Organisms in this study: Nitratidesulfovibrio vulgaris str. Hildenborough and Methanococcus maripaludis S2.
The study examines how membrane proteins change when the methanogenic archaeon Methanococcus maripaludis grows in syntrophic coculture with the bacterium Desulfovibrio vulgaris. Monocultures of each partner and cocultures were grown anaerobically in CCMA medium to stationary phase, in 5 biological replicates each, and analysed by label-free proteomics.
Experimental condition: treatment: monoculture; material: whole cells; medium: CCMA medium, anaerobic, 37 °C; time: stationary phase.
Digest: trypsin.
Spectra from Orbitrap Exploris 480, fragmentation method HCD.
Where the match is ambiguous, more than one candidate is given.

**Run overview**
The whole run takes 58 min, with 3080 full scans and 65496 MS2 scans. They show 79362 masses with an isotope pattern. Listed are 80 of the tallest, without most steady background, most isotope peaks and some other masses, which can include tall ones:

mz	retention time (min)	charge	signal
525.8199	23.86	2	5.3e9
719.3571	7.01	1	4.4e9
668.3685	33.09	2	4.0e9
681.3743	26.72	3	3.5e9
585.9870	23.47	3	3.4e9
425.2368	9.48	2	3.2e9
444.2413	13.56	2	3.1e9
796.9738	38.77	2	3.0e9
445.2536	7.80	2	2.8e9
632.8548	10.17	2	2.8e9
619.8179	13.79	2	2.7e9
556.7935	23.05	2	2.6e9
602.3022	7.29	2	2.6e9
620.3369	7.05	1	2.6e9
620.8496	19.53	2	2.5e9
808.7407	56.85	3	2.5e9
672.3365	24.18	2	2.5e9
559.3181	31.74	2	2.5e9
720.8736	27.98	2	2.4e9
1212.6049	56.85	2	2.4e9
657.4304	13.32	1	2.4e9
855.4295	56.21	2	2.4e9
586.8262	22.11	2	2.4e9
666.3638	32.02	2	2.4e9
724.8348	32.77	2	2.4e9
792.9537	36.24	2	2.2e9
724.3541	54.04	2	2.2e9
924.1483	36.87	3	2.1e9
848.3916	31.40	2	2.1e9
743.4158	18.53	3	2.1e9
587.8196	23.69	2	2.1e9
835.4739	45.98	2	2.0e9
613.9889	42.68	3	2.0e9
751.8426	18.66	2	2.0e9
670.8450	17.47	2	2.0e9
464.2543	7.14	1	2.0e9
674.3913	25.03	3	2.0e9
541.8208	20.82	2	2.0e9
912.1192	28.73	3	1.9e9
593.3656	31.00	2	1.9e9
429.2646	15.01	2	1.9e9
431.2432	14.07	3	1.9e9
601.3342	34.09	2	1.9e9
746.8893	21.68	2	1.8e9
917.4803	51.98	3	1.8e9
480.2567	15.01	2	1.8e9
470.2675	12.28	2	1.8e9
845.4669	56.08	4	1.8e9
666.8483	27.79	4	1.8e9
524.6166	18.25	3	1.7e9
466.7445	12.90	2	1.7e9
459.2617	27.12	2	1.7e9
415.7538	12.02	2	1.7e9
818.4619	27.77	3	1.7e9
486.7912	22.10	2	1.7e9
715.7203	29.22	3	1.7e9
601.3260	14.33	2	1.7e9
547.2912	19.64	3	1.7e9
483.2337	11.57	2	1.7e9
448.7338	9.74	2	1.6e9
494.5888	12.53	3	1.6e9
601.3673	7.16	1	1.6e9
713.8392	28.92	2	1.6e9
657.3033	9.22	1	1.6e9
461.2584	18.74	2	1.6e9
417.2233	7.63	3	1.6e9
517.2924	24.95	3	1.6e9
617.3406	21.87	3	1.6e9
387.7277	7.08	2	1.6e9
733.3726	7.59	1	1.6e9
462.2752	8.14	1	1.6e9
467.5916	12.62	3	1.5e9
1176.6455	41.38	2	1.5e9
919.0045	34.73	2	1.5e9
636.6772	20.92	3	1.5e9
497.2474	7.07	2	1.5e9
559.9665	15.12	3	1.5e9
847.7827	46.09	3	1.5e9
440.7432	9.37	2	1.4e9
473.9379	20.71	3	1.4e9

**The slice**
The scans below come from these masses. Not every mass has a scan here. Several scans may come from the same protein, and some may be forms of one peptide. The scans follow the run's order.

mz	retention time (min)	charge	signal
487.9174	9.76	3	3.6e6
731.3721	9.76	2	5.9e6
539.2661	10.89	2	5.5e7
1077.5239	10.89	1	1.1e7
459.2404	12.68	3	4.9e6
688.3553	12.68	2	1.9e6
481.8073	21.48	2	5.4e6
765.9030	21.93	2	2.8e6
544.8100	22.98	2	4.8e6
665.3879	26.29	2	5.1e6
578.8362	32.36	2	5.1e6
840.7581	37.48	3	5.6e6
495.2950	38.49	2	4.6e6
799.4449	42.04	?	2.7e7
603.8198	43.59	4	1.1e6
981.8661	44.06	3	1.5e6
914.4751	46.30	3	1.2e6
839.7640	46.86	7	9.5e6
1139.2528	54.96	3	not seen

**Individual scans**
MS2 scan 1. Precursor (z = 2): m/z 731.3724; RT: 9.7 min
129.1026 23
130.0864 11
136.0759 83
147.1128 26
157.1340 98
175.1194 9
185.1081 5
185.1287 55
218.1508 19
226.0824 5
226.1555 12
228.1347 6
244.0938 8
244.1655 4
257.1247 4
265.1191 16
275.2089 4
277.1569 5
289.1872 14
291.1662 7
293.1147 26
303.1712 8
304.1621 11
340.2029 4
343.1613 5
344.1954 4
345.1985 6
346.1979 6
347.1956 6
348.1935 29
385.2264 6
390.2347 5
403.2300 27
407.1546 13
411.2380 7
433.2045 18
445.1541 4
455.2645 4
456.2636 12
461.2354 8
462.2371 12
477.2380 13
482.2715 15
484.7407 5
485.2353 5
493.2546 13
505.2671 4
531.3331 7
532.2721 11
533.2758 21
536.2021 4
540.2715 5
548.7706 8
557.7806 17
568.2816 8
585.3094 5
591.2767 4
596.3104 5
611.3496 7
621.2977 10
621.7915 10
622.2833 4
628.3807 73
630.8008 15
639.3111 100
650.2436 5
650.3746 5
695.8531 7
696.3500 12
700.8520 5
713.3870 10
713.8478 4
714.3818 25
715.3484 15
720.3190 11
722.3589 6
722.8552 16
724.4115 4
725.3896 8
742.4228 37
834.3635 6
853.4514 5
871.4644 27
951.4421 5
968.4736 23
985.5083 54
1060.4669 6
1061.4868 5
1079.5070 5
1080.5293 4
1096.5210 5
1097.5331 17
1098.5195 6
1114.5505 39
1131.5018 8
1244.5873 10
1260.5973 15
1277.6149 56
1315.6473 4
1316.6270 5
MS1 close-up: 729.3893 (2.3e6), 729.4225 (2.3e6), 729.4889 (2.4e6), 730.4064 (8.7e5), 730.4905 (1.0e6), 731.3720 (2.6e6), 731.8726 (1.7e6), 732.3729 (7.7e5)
Fragment ions: y(1) +K 147.11; y(2) +A 218.15; y(3) +A 289.19; y(4) +N 403.23; y(5) +K 531.33; y(6) +P 628.38; y(7) +N 742.42; y(8) +E 871.46; y(9) +N 985.51; y(9)²⁺ 493.25; y(10) +E 1114.55; y(10)²⁺ 557.78; y(11) +Y 1277.61; y(11)²⁺ 639.31; y(12)²⁺ +I 695.85; b(2) +AI 185.13; b(3) +Y 348.19; b(4) +E 477.24; b(5) +N 591.28; b(6) +E 720.32; b(7) +N 834.36; b(11) 1244.59; b(12) +A 1315.65; y(1)-H2O 129.10; y(1)-NH3 130.09; y(6)-NH3 611.35; y(7)-NH3 725.39; y(8)-H2O 853.45; y(9)-NH3 968.47; y(9)-NH3²⁺ 484.74; y(10)-NH3 1097.53; y(10)-H2O²⁺ 548.77; y(11)-NH3 1260.60; y(11)-NH3²⁺ 630.80; a(2) 157.13; parent-H2O²⁺ 722.36; parent-NH3²⁺ 722.86; internal EN-H2O 226.08; internal PK 226.16; internal EN 244.09; internal NAA 257.12; internal YE-CO 265.12; internal IY 277.16; internal YE 293.11; internal YEN 407.15; internal PKNA 411.24; internal PKNAA 482.27; internal YENE 536.20; imm(Y) 136.08
Call: AIYENENPKNAAK
Confidence in the match: 99%

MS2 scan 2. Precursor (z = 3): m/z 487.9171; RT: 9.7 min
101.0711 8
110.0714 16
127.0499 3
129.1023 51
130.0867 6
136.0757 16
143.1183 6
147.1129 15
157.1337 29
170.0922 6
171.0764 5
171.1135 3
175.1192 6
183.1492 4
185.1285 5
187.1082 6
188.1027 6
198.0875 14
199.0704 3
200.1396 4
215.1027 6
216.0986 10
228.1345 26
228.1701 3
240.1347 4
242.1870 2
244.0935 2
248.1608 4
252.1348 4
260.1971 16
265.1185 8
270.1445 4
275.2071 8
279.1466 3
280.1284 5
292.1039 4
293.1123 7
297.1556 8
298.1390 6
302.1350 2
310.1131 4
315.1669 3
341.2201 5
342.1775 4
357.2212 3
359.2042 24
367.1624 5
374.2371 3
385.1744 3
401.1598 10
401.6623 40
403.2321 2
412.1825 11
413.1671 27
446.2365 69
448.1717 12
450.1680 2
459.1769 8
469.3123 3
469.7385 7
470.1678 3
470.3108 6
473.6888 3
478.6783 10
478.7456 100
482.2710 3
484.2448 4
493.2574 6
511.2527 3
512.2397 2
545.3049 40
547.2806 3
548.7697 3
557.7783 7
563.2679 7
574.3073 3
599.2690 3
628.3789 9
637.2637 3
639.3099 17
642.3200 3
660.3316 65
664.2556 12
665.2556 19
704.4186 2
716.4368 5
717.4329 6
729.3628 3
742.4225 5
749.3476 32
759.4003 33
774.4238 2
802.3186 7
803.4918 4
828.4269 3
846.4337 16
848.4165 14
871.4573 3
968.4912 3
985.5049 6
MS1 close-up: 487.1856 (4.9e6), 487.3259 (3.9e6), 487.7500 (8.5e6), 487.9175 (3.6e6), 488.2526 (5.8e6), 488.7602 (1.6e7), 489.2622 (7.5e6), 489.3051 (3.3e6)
Same neutral mass as scan 1, at another charge and at about the same time. The peaks in common include that scan's y(4), y(6), y(7), y(8), y(9), y(9)²⁺, y(10)²⁺ and y(11)²⁺.
Fragment ions: y(1) +K 147.11; y(4) +NAA 403.23; y(6) +PK 628.38; y(7) +N 742.42; y(8) +E 871.46; y(9) +N 985.50; y(9)²⁺ 493.26; y(10)²⁺ +E 557.78; y(11)²⁺ +Y 639.31; b(2) +AI 185.13; y(1)-H2O 129.10; y(1)-NH3 130.09; y(2)-H2O 200.14; y(10)-H2O²⁺ 548.77; a(2) 157.13; imm(Y) 136.08
Call: AIYENENPKNAAK
Confidence in the match: 90%

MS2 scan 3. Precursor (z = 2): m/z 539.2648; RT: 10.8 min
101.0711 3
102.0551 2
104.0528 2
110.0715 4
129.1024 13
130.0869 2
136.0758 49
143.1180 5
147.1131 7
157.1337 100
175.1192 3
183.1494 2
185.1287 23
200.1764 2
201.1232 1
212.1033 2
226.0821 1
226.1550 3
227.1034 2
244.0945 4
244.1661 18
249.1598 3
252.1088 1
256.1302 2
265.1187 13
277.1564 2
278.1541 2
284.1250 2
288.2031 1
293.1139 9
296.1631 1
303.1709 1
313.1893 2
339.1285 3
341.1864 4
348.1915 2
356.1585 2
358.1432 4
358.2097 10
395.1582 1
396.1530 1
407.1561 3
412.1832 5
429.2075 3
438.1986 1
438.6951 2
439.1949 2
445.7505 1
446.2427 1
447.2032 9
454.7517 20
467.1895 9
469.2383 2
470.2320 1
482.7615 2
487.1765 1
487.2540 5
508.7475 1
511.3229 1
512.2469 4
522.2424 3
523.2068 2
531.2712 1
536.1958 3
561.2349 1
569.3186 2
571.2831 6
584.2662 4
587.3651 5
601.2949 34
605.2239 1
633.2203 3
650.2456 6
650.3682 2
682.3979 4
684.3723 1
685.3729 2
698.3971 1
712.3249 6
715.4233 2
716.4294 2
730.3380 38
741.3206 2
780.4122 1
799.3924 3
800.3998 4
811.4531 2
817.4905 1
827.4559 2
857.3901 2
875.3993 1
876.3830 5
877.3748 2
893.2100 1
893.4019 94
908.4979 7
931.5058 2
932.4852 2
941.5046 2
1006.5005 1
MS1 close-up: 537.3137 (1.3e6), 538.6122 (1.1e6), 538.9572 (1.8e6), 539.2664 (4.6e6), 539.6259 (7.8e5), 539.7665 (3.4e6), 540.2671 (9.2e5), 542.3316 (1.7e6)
Against scan 2, this peptide measures about 384.21 Da lighter. Shared peaks include scan 2's b(2) and y(1). Moved by the same mass, divided by the ion's charge: scan 2's y(6) to 244.17 (y(2) here), y(7) to 358.21 (y(3) here), y(8) to 487.25 (y(4) here), y(9) to 601.29 (y(5) here), y(11)²⁺ to 447.20 (y(7)²⁺ here).
Fragment ions: y(1) +K 147.11; y(2) +P 244.17; y(3) +N 358.21; y(4) +E 487.25; y(5) +N 601.29; y(6) +E 730.34; y(7) +Y 893.40; y(7)²⁺ 447.20; b(2) +AI 185.13; b(3) +Y 348.19; y(1)-H2O 129.10; y(1)-NH3 130.09; y(2)-H2O 226.16; y(3)-NH3 341.19; y(4)-H2O 469.24; y(5)-NH3 584.27; y(6)-H2O 712.32; y(7)-H2O 875.40; y(7)-NH3 876.38; y(7)-H2O²⁺ 438.20; y(7)-NH3²⁺ 438.70; a(2) 157.13; internal NP 212.10; internal EN-H2O 226.08; internal EN 244.09; internal IY-CO 249.16; internal YE-CO 265.12; internal IY 277.16; internal YE 293.11; internal YEN 407.16; internal ENEN 487.18; internal YENE 536.20; imm(E) 102.06; imm(Y) 136.08; y(7)-NH3²⁺ 13C 439.19
Call: AIYENENPK
Confidence in the match: 99%

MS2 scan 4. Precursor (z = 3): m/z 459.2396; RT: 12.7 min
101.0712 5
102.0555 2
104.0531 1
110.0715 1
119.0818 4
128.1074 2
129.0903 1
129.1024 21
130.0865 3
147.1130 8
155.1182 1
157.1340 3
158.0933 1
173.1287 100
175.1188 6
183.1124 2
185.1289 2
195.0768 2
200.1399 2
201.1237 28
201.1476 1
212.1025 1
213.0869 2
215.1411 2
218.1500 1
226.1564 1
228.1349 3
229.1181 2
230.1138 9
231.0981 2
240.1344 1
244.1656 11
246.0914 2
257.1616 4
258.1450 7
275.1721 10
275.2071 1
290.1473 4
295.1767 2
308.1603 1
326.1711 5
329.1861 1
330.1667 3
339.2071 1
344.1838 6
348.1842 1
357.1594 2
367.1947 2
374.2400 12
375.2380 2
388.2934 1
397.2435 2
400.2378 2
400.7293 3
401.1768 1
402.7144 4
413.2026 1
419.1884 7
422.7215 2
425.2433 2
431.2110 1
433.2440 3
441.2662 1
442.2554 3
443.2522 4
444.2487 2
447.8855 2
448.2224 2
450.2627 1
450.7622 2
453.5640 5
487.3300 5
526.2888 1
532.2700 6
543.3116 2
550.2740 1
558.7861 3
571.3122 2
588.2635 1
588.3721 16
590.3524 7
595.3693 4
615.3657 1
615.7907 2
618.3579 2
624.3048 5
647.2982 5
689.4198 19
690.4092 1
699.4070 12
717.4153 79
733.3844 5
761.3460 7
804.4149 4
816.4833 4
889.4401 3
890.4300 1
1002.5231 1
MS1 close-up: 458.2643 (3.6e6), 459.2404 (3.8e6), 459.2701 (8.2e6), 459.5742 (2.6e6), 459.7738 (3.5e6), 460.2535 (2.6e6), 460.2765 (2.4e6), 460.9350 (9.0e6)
Fragment ions: y(1) +R 175.12; y(2) +D 290.15; y(3) +E 419.19; y(4) +L 532.27; y(5) +D 647.30; y(6) +N 761.35; y(7) +K 889.44; y(8) +L 1002.52; y(9)²⁺ +N 558.79; y(10)²⁺ +M 624.30; b(5) 615.37; b(7)²⁺ +ND 422.72; y(1)-NH3 158.09; y(3)-H2O 401.18; y(9)-NH3²⁺ 550.27; y(10)-NH3²⁺ 615.79; b(3)-NH3 357.16; parent-NH3³⁺ 453.56; imm(E) 102.06; imm(M) 104.05
Call: KMNLKNDLEDR
Confidence in the match: 90%

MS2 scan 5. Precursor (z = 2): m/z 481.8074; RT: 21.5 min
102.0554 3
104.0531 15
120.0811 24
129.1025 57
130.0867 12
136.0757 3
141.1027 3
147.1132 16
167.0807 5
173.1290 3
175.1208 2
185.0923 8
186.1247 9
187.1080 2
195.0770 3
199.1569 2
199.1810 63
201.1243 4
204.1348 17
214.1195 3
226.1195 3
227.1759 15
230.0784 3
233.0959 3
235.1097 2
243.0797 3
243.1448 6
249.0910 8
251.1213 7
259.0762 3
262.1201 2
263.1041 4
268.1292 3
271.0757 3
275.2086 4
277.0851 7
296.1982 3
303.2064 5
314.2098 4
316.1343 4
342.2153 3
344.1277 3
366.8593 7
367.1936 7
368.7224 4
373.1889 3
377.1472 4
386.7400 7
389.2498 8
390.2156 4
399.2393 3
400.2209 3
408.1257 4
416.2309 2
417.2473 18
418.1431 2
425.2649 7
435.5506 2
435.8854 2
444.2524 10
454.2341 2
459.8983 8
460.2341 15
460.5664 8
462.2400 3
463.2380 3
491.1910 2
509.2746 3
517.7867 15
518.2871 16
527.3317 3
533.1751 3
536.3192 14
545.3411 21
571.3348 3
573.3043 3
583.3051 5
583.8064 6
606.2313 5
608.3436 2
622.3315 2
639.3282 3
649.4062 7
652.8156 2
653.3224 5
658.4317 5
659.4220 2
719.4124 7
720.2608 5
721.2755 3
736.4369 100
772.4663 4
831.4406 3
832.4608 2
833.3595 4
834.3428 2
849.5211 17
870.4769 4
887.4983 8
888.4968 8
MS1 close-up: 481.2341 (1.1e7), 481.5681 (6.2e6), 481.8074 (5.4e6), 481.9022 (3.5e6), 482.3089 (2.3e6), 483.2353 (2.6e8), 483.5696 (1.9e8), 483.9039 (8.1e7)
Fragment ions: y(1) +K 147.11; y(2) +K 275.21; y(3) +N 389.25; y(4) +F 536.32; y(5) +I 649.41; y(6) +S 736.44; y(6)²⁺ 368.72; y(7) +I 849.52; y(7)²⁺ 425.26; b(2) +II 227.18; b(3) +S 314.21; y(1)-H2O 129.10; y(1)-NH3 130.09; y(6)-NH3 719.41; b(3)-H2O 296.20; a(2) 199.18; internal FNK 390.22; imm(F) 120.08
Call: IISIFNKK
Confidence in the match: 99%
Likely interfering peptide: M[+15.9949]EMFDNIKNVGK/3 at m/z 481.23, with y(2) 204.13; b(2) 277.09; b(3) 408.13; y(4) 417.25; y(5) 545.34; y(7) 772.47; y(8) 887.50

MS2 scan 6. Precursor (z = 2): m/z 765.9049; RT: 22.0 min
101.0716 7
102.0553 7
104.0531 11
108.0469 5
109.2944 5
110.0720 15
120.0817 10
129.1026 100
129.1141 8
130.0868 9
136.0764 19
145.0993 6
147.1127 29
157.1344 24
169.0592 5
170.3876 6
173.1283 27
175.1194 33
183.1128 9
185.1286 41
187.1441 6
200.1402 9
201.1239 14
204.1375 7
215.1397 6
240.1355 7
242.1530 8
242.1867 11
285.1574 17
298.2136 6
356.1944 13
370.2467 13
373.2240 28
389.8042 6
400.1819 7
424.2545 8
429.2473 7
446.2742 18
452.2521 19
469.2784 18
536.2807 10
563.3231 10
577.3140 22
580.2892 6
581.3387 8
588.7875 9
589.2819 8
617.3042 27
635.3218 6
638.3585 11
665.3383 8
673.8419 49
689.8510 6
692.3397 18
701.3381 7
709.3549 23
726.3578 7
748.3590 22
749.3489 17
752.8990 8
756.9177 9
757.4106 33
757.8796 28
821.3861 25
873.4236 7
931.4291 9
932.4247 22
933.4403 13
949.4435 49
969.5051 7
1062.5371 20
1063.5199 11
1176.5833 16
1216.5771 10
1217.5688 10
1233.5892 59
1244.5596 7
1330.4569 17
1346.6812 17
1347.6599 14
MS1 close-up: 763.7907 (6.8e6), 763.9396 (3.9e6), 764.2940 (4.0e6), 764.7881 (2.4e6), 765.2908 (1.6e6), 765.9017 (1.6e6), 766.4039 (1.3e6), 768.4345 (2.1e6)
Fragment ions: y(1) +K 147.11; y(4) +GNK 446.27; y(5) +M 577.31; y(6) +D 692.34; y(7) +E 821.39; y(8) +Q 949.44; y(9) +I 1062.54; y(10) +N 1176.58; y(10)²⁺ 588.79; y(11) +G 1233.59; y(11)²⁺ 617.30; y(12) +I 1346.68; y(12)²⁺ 673.84; y(13)²⁺ +A 709.35; b(2) +IA 185.13; b(3) +I 298.21; b(5) +GN 469.28; y(1)-H2O 129.10; y(1)-NH3 130.09; y(4)-NH3 429.25; y(8)-H2O 931.43; y(8)-NH3 932.42; y(11)-NH3 1216.58; y(12)-NH3²⁺ 665.34; b(5)-NH3 452.25; a(2) 157.13; internal IQ 242.15; internal IGN 285.16; internal NIQ 356.19; imm(Q) 101.07; imm(E) 102.06; imm(M) 104.05
Call: IAIGNIQEDMGNKK
Confidence in the match: 99%

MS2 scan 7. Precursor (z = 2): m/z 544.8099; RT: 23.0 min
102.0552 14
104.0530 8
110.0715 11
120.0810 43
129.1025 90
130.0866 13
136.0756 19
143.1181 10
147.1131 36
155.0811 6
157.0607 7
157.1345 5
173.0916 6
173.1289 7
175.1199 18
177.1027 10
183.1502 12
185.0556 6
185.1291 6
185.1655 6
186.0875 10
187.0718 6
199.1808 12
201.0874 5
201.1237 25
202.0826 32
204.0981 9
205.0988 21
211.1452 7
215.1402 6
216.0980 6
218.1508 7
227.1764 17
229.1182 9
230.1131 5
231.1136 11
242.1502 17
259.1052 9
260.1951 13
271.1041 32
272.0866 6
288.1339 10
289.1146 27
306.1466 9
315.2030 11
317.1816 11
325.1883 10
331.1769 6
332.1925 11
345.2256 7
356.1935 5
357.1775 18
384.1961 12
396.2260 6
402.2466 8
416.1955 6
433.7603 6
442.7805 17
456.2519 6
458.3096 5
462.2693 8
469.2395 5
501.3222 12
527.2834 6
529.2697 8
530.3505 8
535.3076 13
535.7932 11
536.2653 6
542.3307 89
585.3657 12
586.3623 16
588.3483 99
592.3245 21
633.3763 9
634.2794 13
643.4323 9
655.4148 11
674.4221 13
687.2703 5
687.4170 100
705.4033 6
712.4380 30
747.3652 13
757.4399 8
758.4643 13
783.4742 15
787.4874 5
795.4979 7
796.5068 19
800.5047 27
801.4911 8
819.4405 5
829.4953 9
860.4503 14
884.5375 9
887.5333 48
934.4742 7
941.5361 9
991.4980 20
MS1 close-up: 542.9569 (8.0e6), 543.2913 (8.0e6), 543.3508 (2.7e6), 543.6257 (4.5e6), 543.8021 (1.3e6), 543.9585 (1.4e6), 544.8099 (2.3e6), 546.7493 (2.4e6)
Fragment ions: y(1) +K 147.11; y(2) +A 218.15; y(3) +N 332.19; y(5) +PI 542.33; y(6) +I 655.41; y(7) +G 712.44; y(8) +A 783.47; y(10) +GT 941.54; b(2) +FG 205.10; b(3) +T 306.15; y(1)-H2O 129.10; y(1)-NH3 130.09; y(2)-NH3 201.12; y(9)-H2O²⁺ 433.76; y(10)-H2O²⁺ 462.27; b(3)-H2O 288.13; b(5)-H2O 416.20; a(2) 177.10; internal GTA 230.11; internal AGI 242.15; internal PIN 325.19; internal PINA 396.23; imm(F) 120.08
Call: FGTAGIPINAK
Confidence in the match: 99%

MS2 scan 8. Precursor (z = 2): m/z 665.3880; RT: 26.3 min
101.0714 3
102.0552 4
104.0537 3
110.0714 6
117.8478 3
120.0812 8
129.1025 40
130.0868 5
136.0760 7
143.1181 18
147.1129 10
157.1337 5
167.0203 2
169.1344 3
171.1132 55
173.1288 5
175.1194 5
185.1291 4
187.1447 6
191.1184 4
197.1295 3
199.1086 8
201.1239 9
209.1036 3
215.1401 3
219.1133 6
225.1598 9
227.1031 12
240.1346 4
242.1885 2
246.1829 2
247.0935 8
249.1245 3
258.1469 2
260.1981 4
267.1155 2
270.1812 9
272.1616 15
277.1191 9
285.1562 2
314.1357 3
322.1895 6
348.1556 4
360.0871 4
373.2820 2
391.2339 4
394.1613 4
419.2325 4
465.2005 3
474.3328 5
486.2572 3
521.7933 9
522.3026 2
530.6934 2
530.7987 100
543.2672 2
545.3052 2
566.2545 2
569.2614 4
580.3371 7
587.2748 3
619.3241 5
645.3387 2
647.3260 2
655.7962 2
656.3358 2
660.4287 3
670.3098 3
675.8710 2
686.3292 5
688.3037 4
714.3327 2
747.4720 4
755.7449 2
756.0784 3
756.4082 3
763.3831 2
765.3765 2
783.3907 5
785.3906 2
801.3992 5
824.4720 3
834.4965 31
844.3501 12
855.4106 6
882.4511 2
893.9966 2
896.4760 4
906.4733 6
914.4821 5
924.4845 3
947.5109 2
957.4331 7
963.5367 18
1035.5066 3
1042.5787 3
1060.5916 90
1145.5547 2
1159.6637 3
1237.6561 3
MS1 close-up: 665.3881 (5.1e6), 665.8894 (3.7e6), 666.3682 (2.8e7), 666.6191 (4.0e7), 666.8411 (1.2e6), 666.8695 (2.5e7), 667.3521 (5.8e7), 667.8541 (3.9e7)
Fragment ions: y(1) +K 147.11; y(2) +L 260.20; y(3) +L 373.28; y(4) +T 474.33; y(6) +SV 660.43; y(7) +S 747.47; y(8) +S 834.50; y(9) +E 963.54; y(10) +P 1060.59; y(10)²⁺ 530.80; y(11) +V 1159.66; y(11)²⁺ 580.34; b(2) +VA 171.11; b(3) +V 270.18; y(1)-H2O 129.10; y(1)-NH3 130.09; y(10)-H2O 1042.58; y(10)-H2O²⁺ 521.79; a(2) 143.12; a(3) 242.19; internal VP-CO 169.13; internal VT-CO 173.13; internal TL-CO 187.14; internal VP 197.13; internal PE-CO 199.11; internal VT 201.12; internal TL 215.14; internal PE 227.10; internal PES 314.14; imm(E) 102.06
Call: VAVPESSSVTLLK
Confidence in the match: 99%

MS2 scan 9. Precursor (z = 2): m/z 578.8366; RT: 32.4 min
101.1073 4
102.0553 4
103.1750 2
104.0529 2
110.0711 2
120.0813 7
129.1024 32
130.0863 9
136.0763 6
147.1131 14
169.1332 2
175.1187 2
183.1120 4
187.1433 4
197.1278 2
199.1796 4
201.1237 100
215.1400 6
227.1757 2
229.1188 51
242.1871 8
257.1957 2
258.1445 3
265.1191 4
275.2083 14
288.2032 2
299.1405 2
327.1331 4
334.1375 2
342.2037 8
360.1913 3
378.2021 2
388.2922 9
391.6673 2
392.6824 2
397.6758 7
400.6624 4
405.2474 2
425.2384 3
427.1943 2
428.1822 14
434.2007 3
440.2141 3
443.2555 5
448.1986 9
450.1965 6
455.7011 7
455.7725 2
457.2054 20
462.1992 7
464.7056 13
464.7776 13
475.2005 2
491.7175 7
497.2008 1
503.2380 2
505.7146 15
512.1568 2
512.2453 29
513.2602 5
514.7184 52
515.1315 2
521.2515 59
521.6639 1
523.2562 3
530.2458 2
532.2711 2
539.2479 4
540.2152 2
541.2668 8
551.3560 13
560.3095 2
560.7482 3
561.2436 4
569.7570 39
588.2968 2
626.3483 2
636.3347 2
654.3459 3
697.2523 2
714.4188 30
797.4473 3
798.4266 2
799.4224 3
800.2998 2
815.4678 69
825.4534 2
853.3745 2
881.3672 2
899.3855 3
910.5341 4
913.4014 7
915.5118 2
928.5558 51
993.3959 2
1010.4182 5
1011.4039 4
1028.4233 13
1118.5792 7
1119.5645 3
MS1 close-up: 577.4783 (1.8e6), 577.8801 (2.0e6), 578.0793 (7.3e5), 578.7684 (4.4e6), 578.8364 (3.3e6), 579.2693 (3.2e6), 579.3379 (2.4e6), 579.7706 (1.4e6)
Fragment ions: y(1) +K 147.11; y(2) +K 275.21; y(3) +L 388.29; y(4) +Y 551.36; y(5) +Y 714.42; y(6) +T 815.47; y(7) +L 928.56; y(7)²⁺ 464.78; b(2) +DL 229.12; b(3) +L 342.20; b(4) +T 443.26; y(1)-H2O 129.10; y(1)-NH3 130.09; y(2)-H2O 257.20; y(7)-H2O 910.53; y(7)-H2O²⁺ 455.77; b(4)-H2O 425.24; a(2) 201.12; internal LT-CO 187.14; internal LT-H2O 197.13; internal LL-CO 199.18; internal LT 215.14; internal LL 227.18; internal LK 242.19; internal TY 265.12; internal YY-CO 299.14; internal YY 327.13; internal LTY-H2O 360.19; internal LTY 378.20; internal YLK 405.25; internal TYY 428.18; internal LTYY 541.27; imm(K) 101.11; imm(Y) 136.08
Call: DLLTYYLKK
Confidence in the match: 99%

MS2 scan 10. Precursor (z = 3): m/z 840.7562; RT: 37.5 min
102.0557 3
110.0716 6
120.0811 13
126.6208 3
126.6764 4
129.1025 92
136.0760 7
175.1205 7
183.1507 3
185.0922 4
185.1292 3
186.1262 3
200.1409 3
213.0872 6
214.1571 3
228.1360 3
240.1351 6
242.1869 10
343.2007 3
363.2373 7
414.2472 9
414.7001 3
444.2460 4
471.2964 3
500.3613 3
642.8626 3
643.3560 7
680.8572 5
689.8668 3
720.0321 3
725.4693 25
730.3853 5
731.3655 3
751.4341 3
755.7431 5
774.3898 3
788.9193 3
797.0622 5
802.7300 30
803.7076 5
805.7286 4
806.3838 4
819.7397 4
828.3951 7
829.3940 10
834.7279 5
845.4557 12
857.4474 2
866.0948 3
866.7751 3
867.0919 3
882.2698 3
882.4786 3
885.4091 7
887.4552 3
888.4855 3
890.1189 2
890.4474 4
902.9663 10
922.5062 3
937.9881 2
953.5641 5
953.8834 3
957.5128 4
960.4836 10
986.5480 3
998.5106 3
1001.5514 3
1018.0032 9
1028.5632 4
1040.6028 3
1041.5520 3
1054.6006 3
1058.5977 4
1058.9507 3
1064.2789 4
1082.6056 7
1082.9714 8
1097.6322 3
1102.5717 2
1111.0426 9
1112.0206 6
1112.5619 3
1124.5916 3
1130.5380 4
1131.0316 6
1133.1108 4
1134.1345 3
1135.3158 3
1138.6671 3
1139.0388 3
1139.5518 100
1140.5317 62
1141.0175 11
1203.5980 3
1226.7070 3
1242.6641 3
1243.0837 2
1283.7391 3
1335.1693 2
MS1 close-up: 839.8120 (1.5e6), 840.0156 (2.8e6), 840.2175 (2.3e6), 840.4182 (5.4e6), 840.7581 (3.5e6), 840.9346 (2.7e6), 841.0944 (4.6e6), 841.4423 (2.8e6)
Fragment ions: y(1) +R 175.12; y(10)²⁺ 642.86; y(12)²⁺ +YE 788.92; y(13)²⁺ +I 845.46; y(14)²⁺ +D 902.97; y(15)²⁺ +D 960.48; y(16)²⁺ +D 1018.00; y(18)²⁺ +GE 1111.04; y(19)²⁺ +G 1139.55; y(20)²⁺ +K 1203.60; y(20)³⁺ 802.73; b(2) +LK 242.19; b(13)²⁺ 731.37; y(19)-H2O²⁺ 1130.54; y(19)-NH3²⁺ 1131.03; imm(E) 102.06; imm(Y) 136.08
Call: LKGGEDDDIYEIINYSSYLRR with an M+1 precursor
Confidence in the match: 99%

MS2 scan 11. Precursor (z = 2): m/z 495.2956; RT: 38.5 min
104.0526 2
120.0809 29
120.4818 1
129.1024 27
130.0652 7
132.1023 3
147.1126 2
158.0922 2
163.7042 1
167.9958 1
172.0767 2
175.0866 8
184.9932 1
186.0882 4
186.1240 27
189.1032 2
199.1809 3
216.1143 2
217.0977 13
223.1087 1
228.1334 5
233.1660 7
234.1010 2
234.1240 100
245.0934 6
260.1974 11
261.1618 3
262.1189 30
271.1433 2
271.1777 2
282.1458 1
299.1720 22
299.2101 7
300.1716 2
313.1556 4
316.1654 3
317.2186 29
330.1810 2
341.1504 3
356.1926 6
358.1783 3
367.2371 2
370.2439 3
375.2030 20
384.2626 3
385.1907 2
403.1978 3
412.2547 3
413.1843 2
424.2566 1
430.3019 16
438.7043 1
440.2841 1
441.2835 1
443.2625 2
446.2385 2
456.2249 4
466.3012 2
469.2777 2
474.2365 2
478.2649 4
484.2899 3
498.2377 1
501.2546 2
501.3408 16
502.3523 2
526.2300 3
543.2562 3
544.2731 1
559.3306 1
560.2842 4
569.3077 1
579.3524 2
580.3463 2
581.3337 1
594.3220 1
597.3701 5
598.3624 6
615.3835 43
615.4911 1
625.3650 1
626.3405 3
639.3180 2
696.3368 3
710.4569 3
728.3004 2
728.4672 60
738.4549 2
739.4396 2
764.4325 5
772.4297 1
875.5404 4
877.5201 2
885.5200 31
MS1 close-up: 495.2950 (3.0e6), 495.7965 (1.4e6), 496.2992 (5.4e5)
Fragment ions: y(1) +L 132.10; y(2) +K 260.20; y(3) +G 317.22; y(4) +L 430.30; y(5) +A 501.34; y(6) +N 615.38; y(7) +L 728.47; y(8) +F 875.54; b(2) +NF 262.12; b(3) +L 375.20; b(5) +NA 560.28; y(3)-H2O 299.21; y(6)-NH3 598.36; b(2)-NH3 245.09; b(3)-NH3 358.18; b(5)-NH3 543.26; a(2) 234.12; internal NA-CO 158.09; internal NA 186.09; internal GK 186.12; internal LN 228.13; internal FL-CO 233.17; internal FL 261.16; internal LNA 299.17; internal NALG 356.19; internal ALGK 370.24; internal LNAL 412.25; internal FLNA 446.24; imm(F) 120.08
Call: NFLNALGKL
Confidence in the match: 99%

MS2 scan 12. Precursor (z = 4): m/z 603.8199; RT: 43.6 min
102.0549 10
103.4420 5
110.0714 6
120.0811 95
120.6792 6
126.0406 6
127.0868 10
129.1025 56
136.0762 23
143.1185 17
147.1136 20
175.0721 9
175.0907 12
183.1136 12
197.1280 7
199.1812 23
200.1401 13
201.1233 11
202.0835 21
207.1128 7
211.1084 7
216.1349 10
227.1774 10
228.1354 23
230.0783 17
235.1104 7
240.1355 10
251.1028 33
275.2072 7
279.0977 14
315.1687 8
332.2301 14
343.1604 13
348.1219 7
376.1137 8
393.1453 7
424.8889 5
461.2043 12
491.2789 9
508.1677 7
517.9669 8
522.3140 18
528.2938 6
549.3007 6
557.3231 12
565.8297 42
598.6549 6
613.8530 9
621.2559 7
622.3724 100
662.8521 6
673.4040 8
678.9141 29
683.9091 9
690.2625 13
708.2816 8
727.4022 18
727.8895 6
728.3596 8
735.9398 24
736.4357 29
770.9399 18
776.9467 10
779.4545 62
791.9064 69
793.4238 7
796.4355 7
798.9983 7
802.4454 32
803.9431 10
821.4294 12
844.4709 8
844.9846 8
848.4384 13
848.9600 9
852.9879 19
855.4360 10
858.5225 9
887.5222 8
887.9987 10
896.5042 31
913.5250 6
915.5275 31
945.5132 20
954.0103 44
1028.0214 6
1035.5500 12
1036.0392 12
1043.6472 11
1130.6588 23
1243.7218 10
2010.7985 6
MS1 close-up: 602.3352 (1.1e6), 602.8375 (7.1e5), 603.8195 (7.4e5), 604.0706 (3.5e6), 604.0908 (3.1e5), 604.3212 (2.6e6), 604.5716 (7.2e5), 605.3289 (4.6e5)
Fragment ions: y(1) +K 147.11; y(2) +K 275.21; y(3) +G 332.23; y(6) +NNL 673.40; y(7) +E 802.45; y(8) +L 915.53; y(9)²⁺ +K 522.31; y(10) +S 1130.66; y(10)²⁺ 565.83; y(11) +L 1243.72; y(11)²⁺ 622.37; y(12)²⁺ +I 678.91; y(13)²⁺ +N 735.94; y(14)²⁺ +S 779.45; y(15)²⁺ +F 852.99; y(16)²⁺ +S 896.50; y(17)²⁺ +D 954.01; y(18)²⁺ +Y 1035.55; b(2) +IN 228.14; b(3) +D 343.16; b(5) +YD 621.26; b(6) +S 708.28; y(1)-H2O 129.10; y(10)-NH3²⁺ 557.32; y(11)-NH3²⁺ 613.85; y(14)-NH3²⁺ 770.94; y(15)-NH3²⁺ 844.47; y(16)-NH3²⁺ 888.00; y(17)-NH3²⁺ 945.51; b(2)-NH3 211.11; b(6)-H2O 690.26; a(2) 200.14; a(3) 315.17; internal LS-H2O 183.11; internal IL-CO 199.18; internal LS 201.12; internal SN 202.08; internal SF-CO 207.11; internal SK 216.13; internal IL 227.18; internal ND 230.08; internal SF 235.11; internal DY-CO 251.10; internal DY 279.10; internal NDYD 508.17; imm(E) 102.05; imm(F) 120.08; imm(Y) 136.08; y(13)²⁺ 13C 736.44
Call: INDYDSFSNILSKLENNLGKK
Confidence in the match: 99%

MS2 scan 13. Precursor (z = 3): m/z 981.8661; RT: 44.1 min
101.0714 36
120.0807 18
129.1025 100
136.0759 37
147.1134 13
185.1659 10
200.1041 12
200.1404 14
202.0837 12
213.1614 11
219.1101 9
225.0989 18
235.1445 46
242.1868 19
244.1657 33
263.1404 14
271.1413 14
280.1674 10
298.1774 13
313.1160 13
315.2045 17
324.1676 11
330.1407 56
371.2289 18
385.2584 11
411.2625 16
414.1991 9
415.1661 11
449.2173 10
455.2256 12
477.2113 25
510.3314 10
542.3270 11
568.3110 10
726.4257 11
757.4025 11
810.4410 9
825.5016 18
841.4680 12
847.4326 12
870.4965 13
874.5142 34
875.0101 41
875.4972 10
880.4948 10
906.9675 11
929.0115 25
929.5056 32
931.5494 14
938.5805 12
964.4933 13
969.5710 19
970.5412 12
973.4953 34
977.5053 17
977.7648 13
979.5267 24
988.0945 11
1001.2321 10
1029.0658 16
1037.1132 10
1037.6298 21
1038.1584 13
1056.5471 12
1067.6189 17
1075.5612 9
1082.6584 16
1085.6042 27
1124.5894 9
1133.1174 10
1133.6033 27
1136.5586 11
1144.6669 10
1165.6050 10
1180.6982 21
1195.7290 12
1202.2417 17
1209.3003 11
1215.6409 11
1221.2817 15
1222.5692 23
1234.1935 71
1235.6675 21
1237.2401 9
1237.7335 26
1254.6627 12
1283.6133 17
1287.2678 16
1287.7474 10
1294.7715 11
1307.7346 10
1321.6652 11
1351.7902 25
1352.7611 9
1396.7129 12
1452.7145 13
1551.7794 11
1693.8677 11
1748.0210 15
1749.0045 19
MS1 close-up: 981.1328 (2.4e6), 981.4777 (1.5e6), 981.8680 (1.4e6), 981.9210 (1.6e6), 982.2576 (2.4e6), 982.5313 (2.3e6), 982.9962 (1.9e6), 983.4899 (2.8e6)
Fragment ions: y(1) +K 147.11; y(2) +P 244.17; y(3) +A 315.20; y(5) +NI 542.33; y(8) +AVE 841.47; y(11) +NWL 1254.66; y(16)²⁺ 880.49; y(17)²⁺ +P 929.01; y(18)²⁺ +T 979.53; y(19)²⁺ +V 1029.07; y(20)²⁺ +L 1085.60; y(23)²⁺ +PSI 1234.19; y(24)²⁺ +F 1307.73; b(2) +SN 202.08; b(3) +Q 330.14; b(4) +F 477.21; y(1)-H2O 129.10; y(3)-NH3 298.18; y(4)-NH3 411.26; y(18)-H2O²⁺ 970.54; b(3)-NH3 313.12; a(4) 449.22; internal AVEN 414.20; internal PSILV 510.33; imm(Q) 101.07; imm(F) 120.08; y(17)²⁺ 13C 929.51
Call: SNQFPSILVTPSPAHLNWLAVENIAPK
Confidence in the match: 99%
Likely interfering peptide: LKEVADTIVIIPNDKLLEIVQNVPLR/3 at m/z 981.58, with b(2) 242.19; b(3) 371.23; y(3) 385.26; y(6) 726.43; y(7) 825.50; b(8) 870.50; y(8) 938.58; b(9) 969.57; y(9) 1067.62; b(11) 1195.73; y(15) 1748.02

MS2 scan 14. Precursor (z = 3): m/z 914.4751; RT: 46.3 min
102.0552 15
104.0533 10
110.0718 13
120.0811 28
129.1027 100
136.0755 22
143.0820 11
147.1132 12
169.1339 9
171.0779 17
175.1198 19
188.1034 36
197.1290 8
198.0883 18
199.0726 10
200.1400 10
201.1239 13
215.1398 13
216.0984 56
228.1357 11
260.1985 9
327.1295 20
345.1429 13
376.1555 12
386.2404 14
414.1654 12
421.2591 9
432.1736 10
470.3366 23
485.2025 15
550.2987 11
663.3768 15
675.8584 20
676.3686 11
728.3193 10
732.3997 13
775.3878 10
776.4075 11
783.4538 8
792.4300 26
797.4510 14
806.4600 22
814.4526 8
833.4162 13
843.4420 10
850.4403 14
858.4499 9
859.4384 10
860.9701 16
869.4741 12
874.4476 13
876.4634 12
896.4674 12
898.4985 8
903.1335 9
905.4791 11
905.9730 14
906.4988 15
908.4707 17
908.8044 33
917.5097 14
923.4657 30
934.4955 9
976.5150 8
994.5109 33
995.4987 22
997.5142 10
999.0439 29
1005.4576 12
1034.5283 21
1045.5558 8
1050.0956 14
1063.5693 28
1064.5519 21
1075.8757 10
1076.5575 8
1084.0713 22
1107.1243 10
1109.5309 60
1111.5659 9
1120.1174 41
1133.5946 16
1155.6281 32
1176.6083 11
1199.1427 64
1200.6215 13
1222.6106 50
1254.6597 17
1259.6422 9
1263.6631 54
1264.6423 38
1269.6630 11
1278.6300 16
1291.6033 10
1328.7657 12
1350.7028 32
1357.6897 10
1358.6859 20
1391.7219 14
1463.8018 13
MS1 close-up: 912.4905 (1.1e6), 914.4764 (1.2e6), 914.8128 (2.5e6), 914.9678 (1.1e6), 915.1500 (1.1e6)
Fragment ions: y(1) +R 175.12; y(3) +FV 421.26; y(4) +E 550.30; y(5) +L 663.38; y(6) +E 792.43; y(7) +M 923.47; y(8) +A 994.51; y(9) +D 1109.53; y(10) +L 1222.61; y(11) +K 1350.70; y(11)²⁺ 675.86; y(12) +I 1463.80; y(12)²⁺ 732.40; y(14)²⁺ +KE 860.97; y(15)²⁺ +L 917.51; y(16)²⁺ +Y 999.04; y(17)²⁺ +E 1063.57; y(18)²⁺ +L 1120.12; y(19)²⁺ +A 1155.63; y(20)²⁺ +S 1199.14; y(21)²⁺ +E 1263.66; y(22)³⁺ +T 876.46; b(2) +NT 216.10; b(3) +E 345.14; b(4) +S 432.17; b(11) 1278.63; b(12) +I 1391.72; b(15)²⁺ +KLD 874.45; y(6)-NH3 775.39; y(21)-H2O²⁺ 1254.66; b(2)-H2O 198.09; b(2)-NH3 199.07; b(3)-H2O 327.13; b(4)-H2O 414.17; b(5)-H2O 485.20; b(7)-NH3 728.32; a(2) 188.10; parent-H2O³⁺ 908.47; parent-NH3³⁺ 908.80; imm(E) 102.06; imm(M) 104.05; imm(F) 120.08; imm(Y) 136.08
Call: NTESALEYLKEIKLDAMELEFVR
Confidence in the match: 99%

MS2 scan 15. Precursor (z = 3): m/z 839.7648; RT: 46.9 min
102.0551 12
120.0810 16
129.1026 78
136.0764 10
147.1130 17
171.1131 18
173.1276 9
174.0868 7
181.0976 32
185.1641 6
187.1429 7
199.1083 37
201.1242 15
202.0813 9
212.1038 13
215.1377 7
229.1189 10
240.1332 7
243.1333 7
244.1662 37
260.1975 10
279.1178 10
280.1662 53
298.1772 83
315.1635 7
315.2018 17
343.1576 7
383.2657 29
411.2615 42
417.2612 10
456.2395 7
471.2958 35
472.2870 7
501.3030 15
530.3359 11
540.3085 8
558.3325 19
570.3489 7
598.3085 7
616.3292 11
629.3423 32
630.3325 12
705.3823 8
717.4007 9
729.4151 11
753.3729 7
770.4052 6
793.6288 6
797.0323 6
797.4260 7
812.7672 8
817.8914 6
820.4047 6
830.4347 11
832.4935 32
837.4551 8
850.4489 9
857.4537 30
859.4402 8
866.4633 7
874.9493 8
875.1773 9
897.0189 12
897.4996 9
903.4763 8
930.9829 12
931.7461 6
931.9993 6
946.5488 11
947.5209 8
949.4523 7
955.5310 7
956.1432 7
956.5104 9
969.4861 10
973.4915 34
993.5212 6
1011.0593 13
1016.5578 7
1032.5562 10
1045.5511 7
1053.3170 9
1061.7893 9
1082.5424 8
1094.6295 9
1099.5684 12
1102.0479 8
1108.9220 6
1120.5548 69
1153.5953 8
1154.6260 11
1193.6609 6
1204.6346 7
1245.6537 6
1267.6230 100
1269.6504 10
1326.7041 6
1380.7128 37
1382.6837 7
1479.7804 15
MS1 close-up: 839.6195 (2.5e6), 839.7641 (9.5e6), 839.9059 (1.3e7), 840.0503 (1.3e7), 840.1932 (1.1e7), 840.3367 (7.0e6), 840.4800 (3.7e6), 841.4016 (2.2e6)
Fragment ions: y(1) +K 147.11; y(2) +L 260.20; y(11) 1245.65; y(13)²⁺ +ME 753.37; y(14)²⁺ +E 817.89; y(16)²⁺ +LL 930.98; y(19)²⁺ +NDI 1102.05; b(2) +NS 202.08; b(3) +I 315.16; b(7) 770.41; y(1)-H2O 129.10; y(8)-H2O²⁺ 471.30; b(8)-NH3 866.46; b(20)-H2O²⁺ 1120.55; a(2) 174.09; imm(E) 102.06
Call: NSINDILLEMENDGTLDELKLK
Confidence in the match: 70%

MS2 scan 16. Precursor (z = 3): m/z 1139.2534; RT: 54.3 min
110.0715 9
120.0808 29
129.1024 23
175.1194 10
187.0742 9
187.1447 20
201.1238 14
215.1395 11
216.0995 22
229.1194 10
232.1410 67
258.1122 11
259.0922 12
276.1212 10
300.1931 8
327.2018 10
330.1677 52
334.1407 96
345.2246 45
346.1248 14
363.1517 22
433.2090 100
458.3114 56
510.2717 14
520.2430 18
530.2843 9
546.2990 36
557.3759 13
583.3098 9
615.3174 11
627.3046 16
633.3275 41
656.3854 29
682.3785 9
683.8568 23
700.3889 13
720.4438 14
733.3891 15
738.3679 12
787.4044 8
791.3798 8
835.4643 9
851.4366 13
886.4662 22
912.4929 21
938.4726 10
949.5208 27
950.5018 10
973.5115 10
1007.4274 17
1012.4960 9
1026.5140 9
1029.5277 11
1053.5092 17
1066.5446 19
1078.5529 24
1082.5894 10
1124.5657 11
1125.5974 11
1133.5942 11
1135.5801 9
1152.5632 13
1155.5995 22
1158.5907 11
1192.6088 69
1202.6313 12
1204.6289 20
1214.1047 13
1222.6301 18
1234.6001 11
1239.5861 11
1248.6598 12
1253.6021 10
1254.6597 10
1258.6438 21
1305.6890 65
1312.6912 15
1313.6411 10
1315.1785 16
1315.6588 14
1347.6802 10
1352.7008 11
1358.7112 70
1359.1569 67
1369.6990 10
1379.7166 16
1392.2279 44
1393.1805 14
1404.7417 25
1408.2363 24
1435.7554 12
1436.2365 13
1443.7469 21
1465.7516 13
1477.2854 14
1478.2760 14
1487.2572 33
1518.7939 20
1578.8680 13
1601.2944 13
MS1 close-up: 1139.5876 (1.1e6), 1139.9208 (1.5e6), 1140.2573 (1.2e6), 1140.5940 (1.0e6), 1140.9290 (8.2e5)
Fragment ions: y(1) +R 175.12; y(2) +G 232.14; y(3) +I 345.22; y(4) +I 458.31; y(5) +V 557.38; y(6) +Y 720.44; y(7) +D 835.46; y(8) +N 949.52; y(9) +E 1078.55; y(10) +N 1192.61; y(11) +L 1305.69; y(12) +V 1404.74; y(13) +N 1518.79; y(25)²⁺ 1315.18; y(27)²⁺ +PG 1392.23; y(28)²⁺ +S 1435.76; b(2) +DA 187.07; b(3) +F 334.14; b(4) +V 433.21; b(5) +I 546.30; b(6) +S 633.33; b(8) +PG 787.40; b(9) +V 886.47; b(6)-H2O 615.32; b(12)-H2O 1124.57; b(14)-NH3 1239.59; b(16)-H2O 1465.75; parent-NH3³⁺ 1133.59; internal IS 201.12; internal VIS 300.19; internal VLN 327.20; internal PGVGAQ 510.27; imm(F) 120.08
Call: DAFVISPGVGAQGGNLSDVLNVLNENDYVIIGR
Confidence in the match: 99%

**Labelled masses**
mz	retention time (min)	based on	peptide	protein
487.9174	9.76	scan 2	AIYENENPKNAAK	pyrF
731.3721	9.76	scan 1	AIYENENPKNAAK	pyrF
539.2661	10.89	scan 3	AIYENENPK	pyrF
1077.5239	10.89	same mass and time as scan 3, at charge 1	AIYENENPK	pyrF
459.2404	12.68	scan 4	KMNLKNDLEDR	Uncharacterized protein (Q6LYP0)
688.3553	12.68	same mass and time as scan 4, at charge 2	KMNLKNDLEDR	Uncharacterized protein (Q6LYP0)
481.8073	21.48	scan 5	IISIFNKK	nfo
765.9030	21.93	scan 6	IAIGNIQEDMGNKK	Uncharacterized protein (Q6LYP0)
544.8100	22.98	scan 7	FGTAGIPINAK	nfo
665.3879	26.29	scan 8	VAVPESSSVTLLK	Amino acid ABC-type transporter related protein (Q6LXX1)
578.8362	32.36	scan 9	DLLTYYLKK	Uncharacterized protein (Q6LYP0)
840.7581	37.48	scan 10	LKGGEDDDIYEIINYSSYLRR with an M+1 precursor	Uncharacterized protein (Q6LYP0)
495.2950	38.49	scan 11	NFLNALGKL	Uncharacterized protein (Q6LYP0)
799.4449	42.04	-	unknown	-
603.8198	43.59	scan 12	INDYDSFSNILSKLENNLGKK	nfo
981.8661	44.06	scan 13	SNQFPSILVTPSPAHLNWLAVENIAPK	Uncharacterized protein (Q6LYP0)
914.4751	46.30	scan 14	NTESALEYLKEIKLDAMELEFVR	nfo
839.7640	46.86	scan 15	NSINDILLEMENDGTLDELKLK (uncertain)	Amino acid ABC-type transporter related protein (Q6LXX1), if the peptide is right
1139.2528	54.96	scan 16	DAFVISPGVGAQGGNLSDVLNVLNENDYVIIGR	pyrF

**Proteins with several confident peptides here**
- Scans 1, 2, 3 and 16: 3 peptides of Orotidine 5'-phosphate decarboxylase (pyrF, Q6LZM2). These scans cover residues 166-211 of its 217 residues.
- Scans 4, 6, 9, 10, 11 and 13: 6 peptides of Uncharacterized protein (MMP0950, Q6LYP0). These scans cover residues 71-91, 112-125, 292-302, 340-348, 356-382 and 468-476 of its 476 residues.
- Scans 5, 7, 12 and 14: 4 peptides of Endonuclease IV (nfo, Q6LWN1). These scans cover residues 4-37, 88-95 and 184-204 of its 273 residues.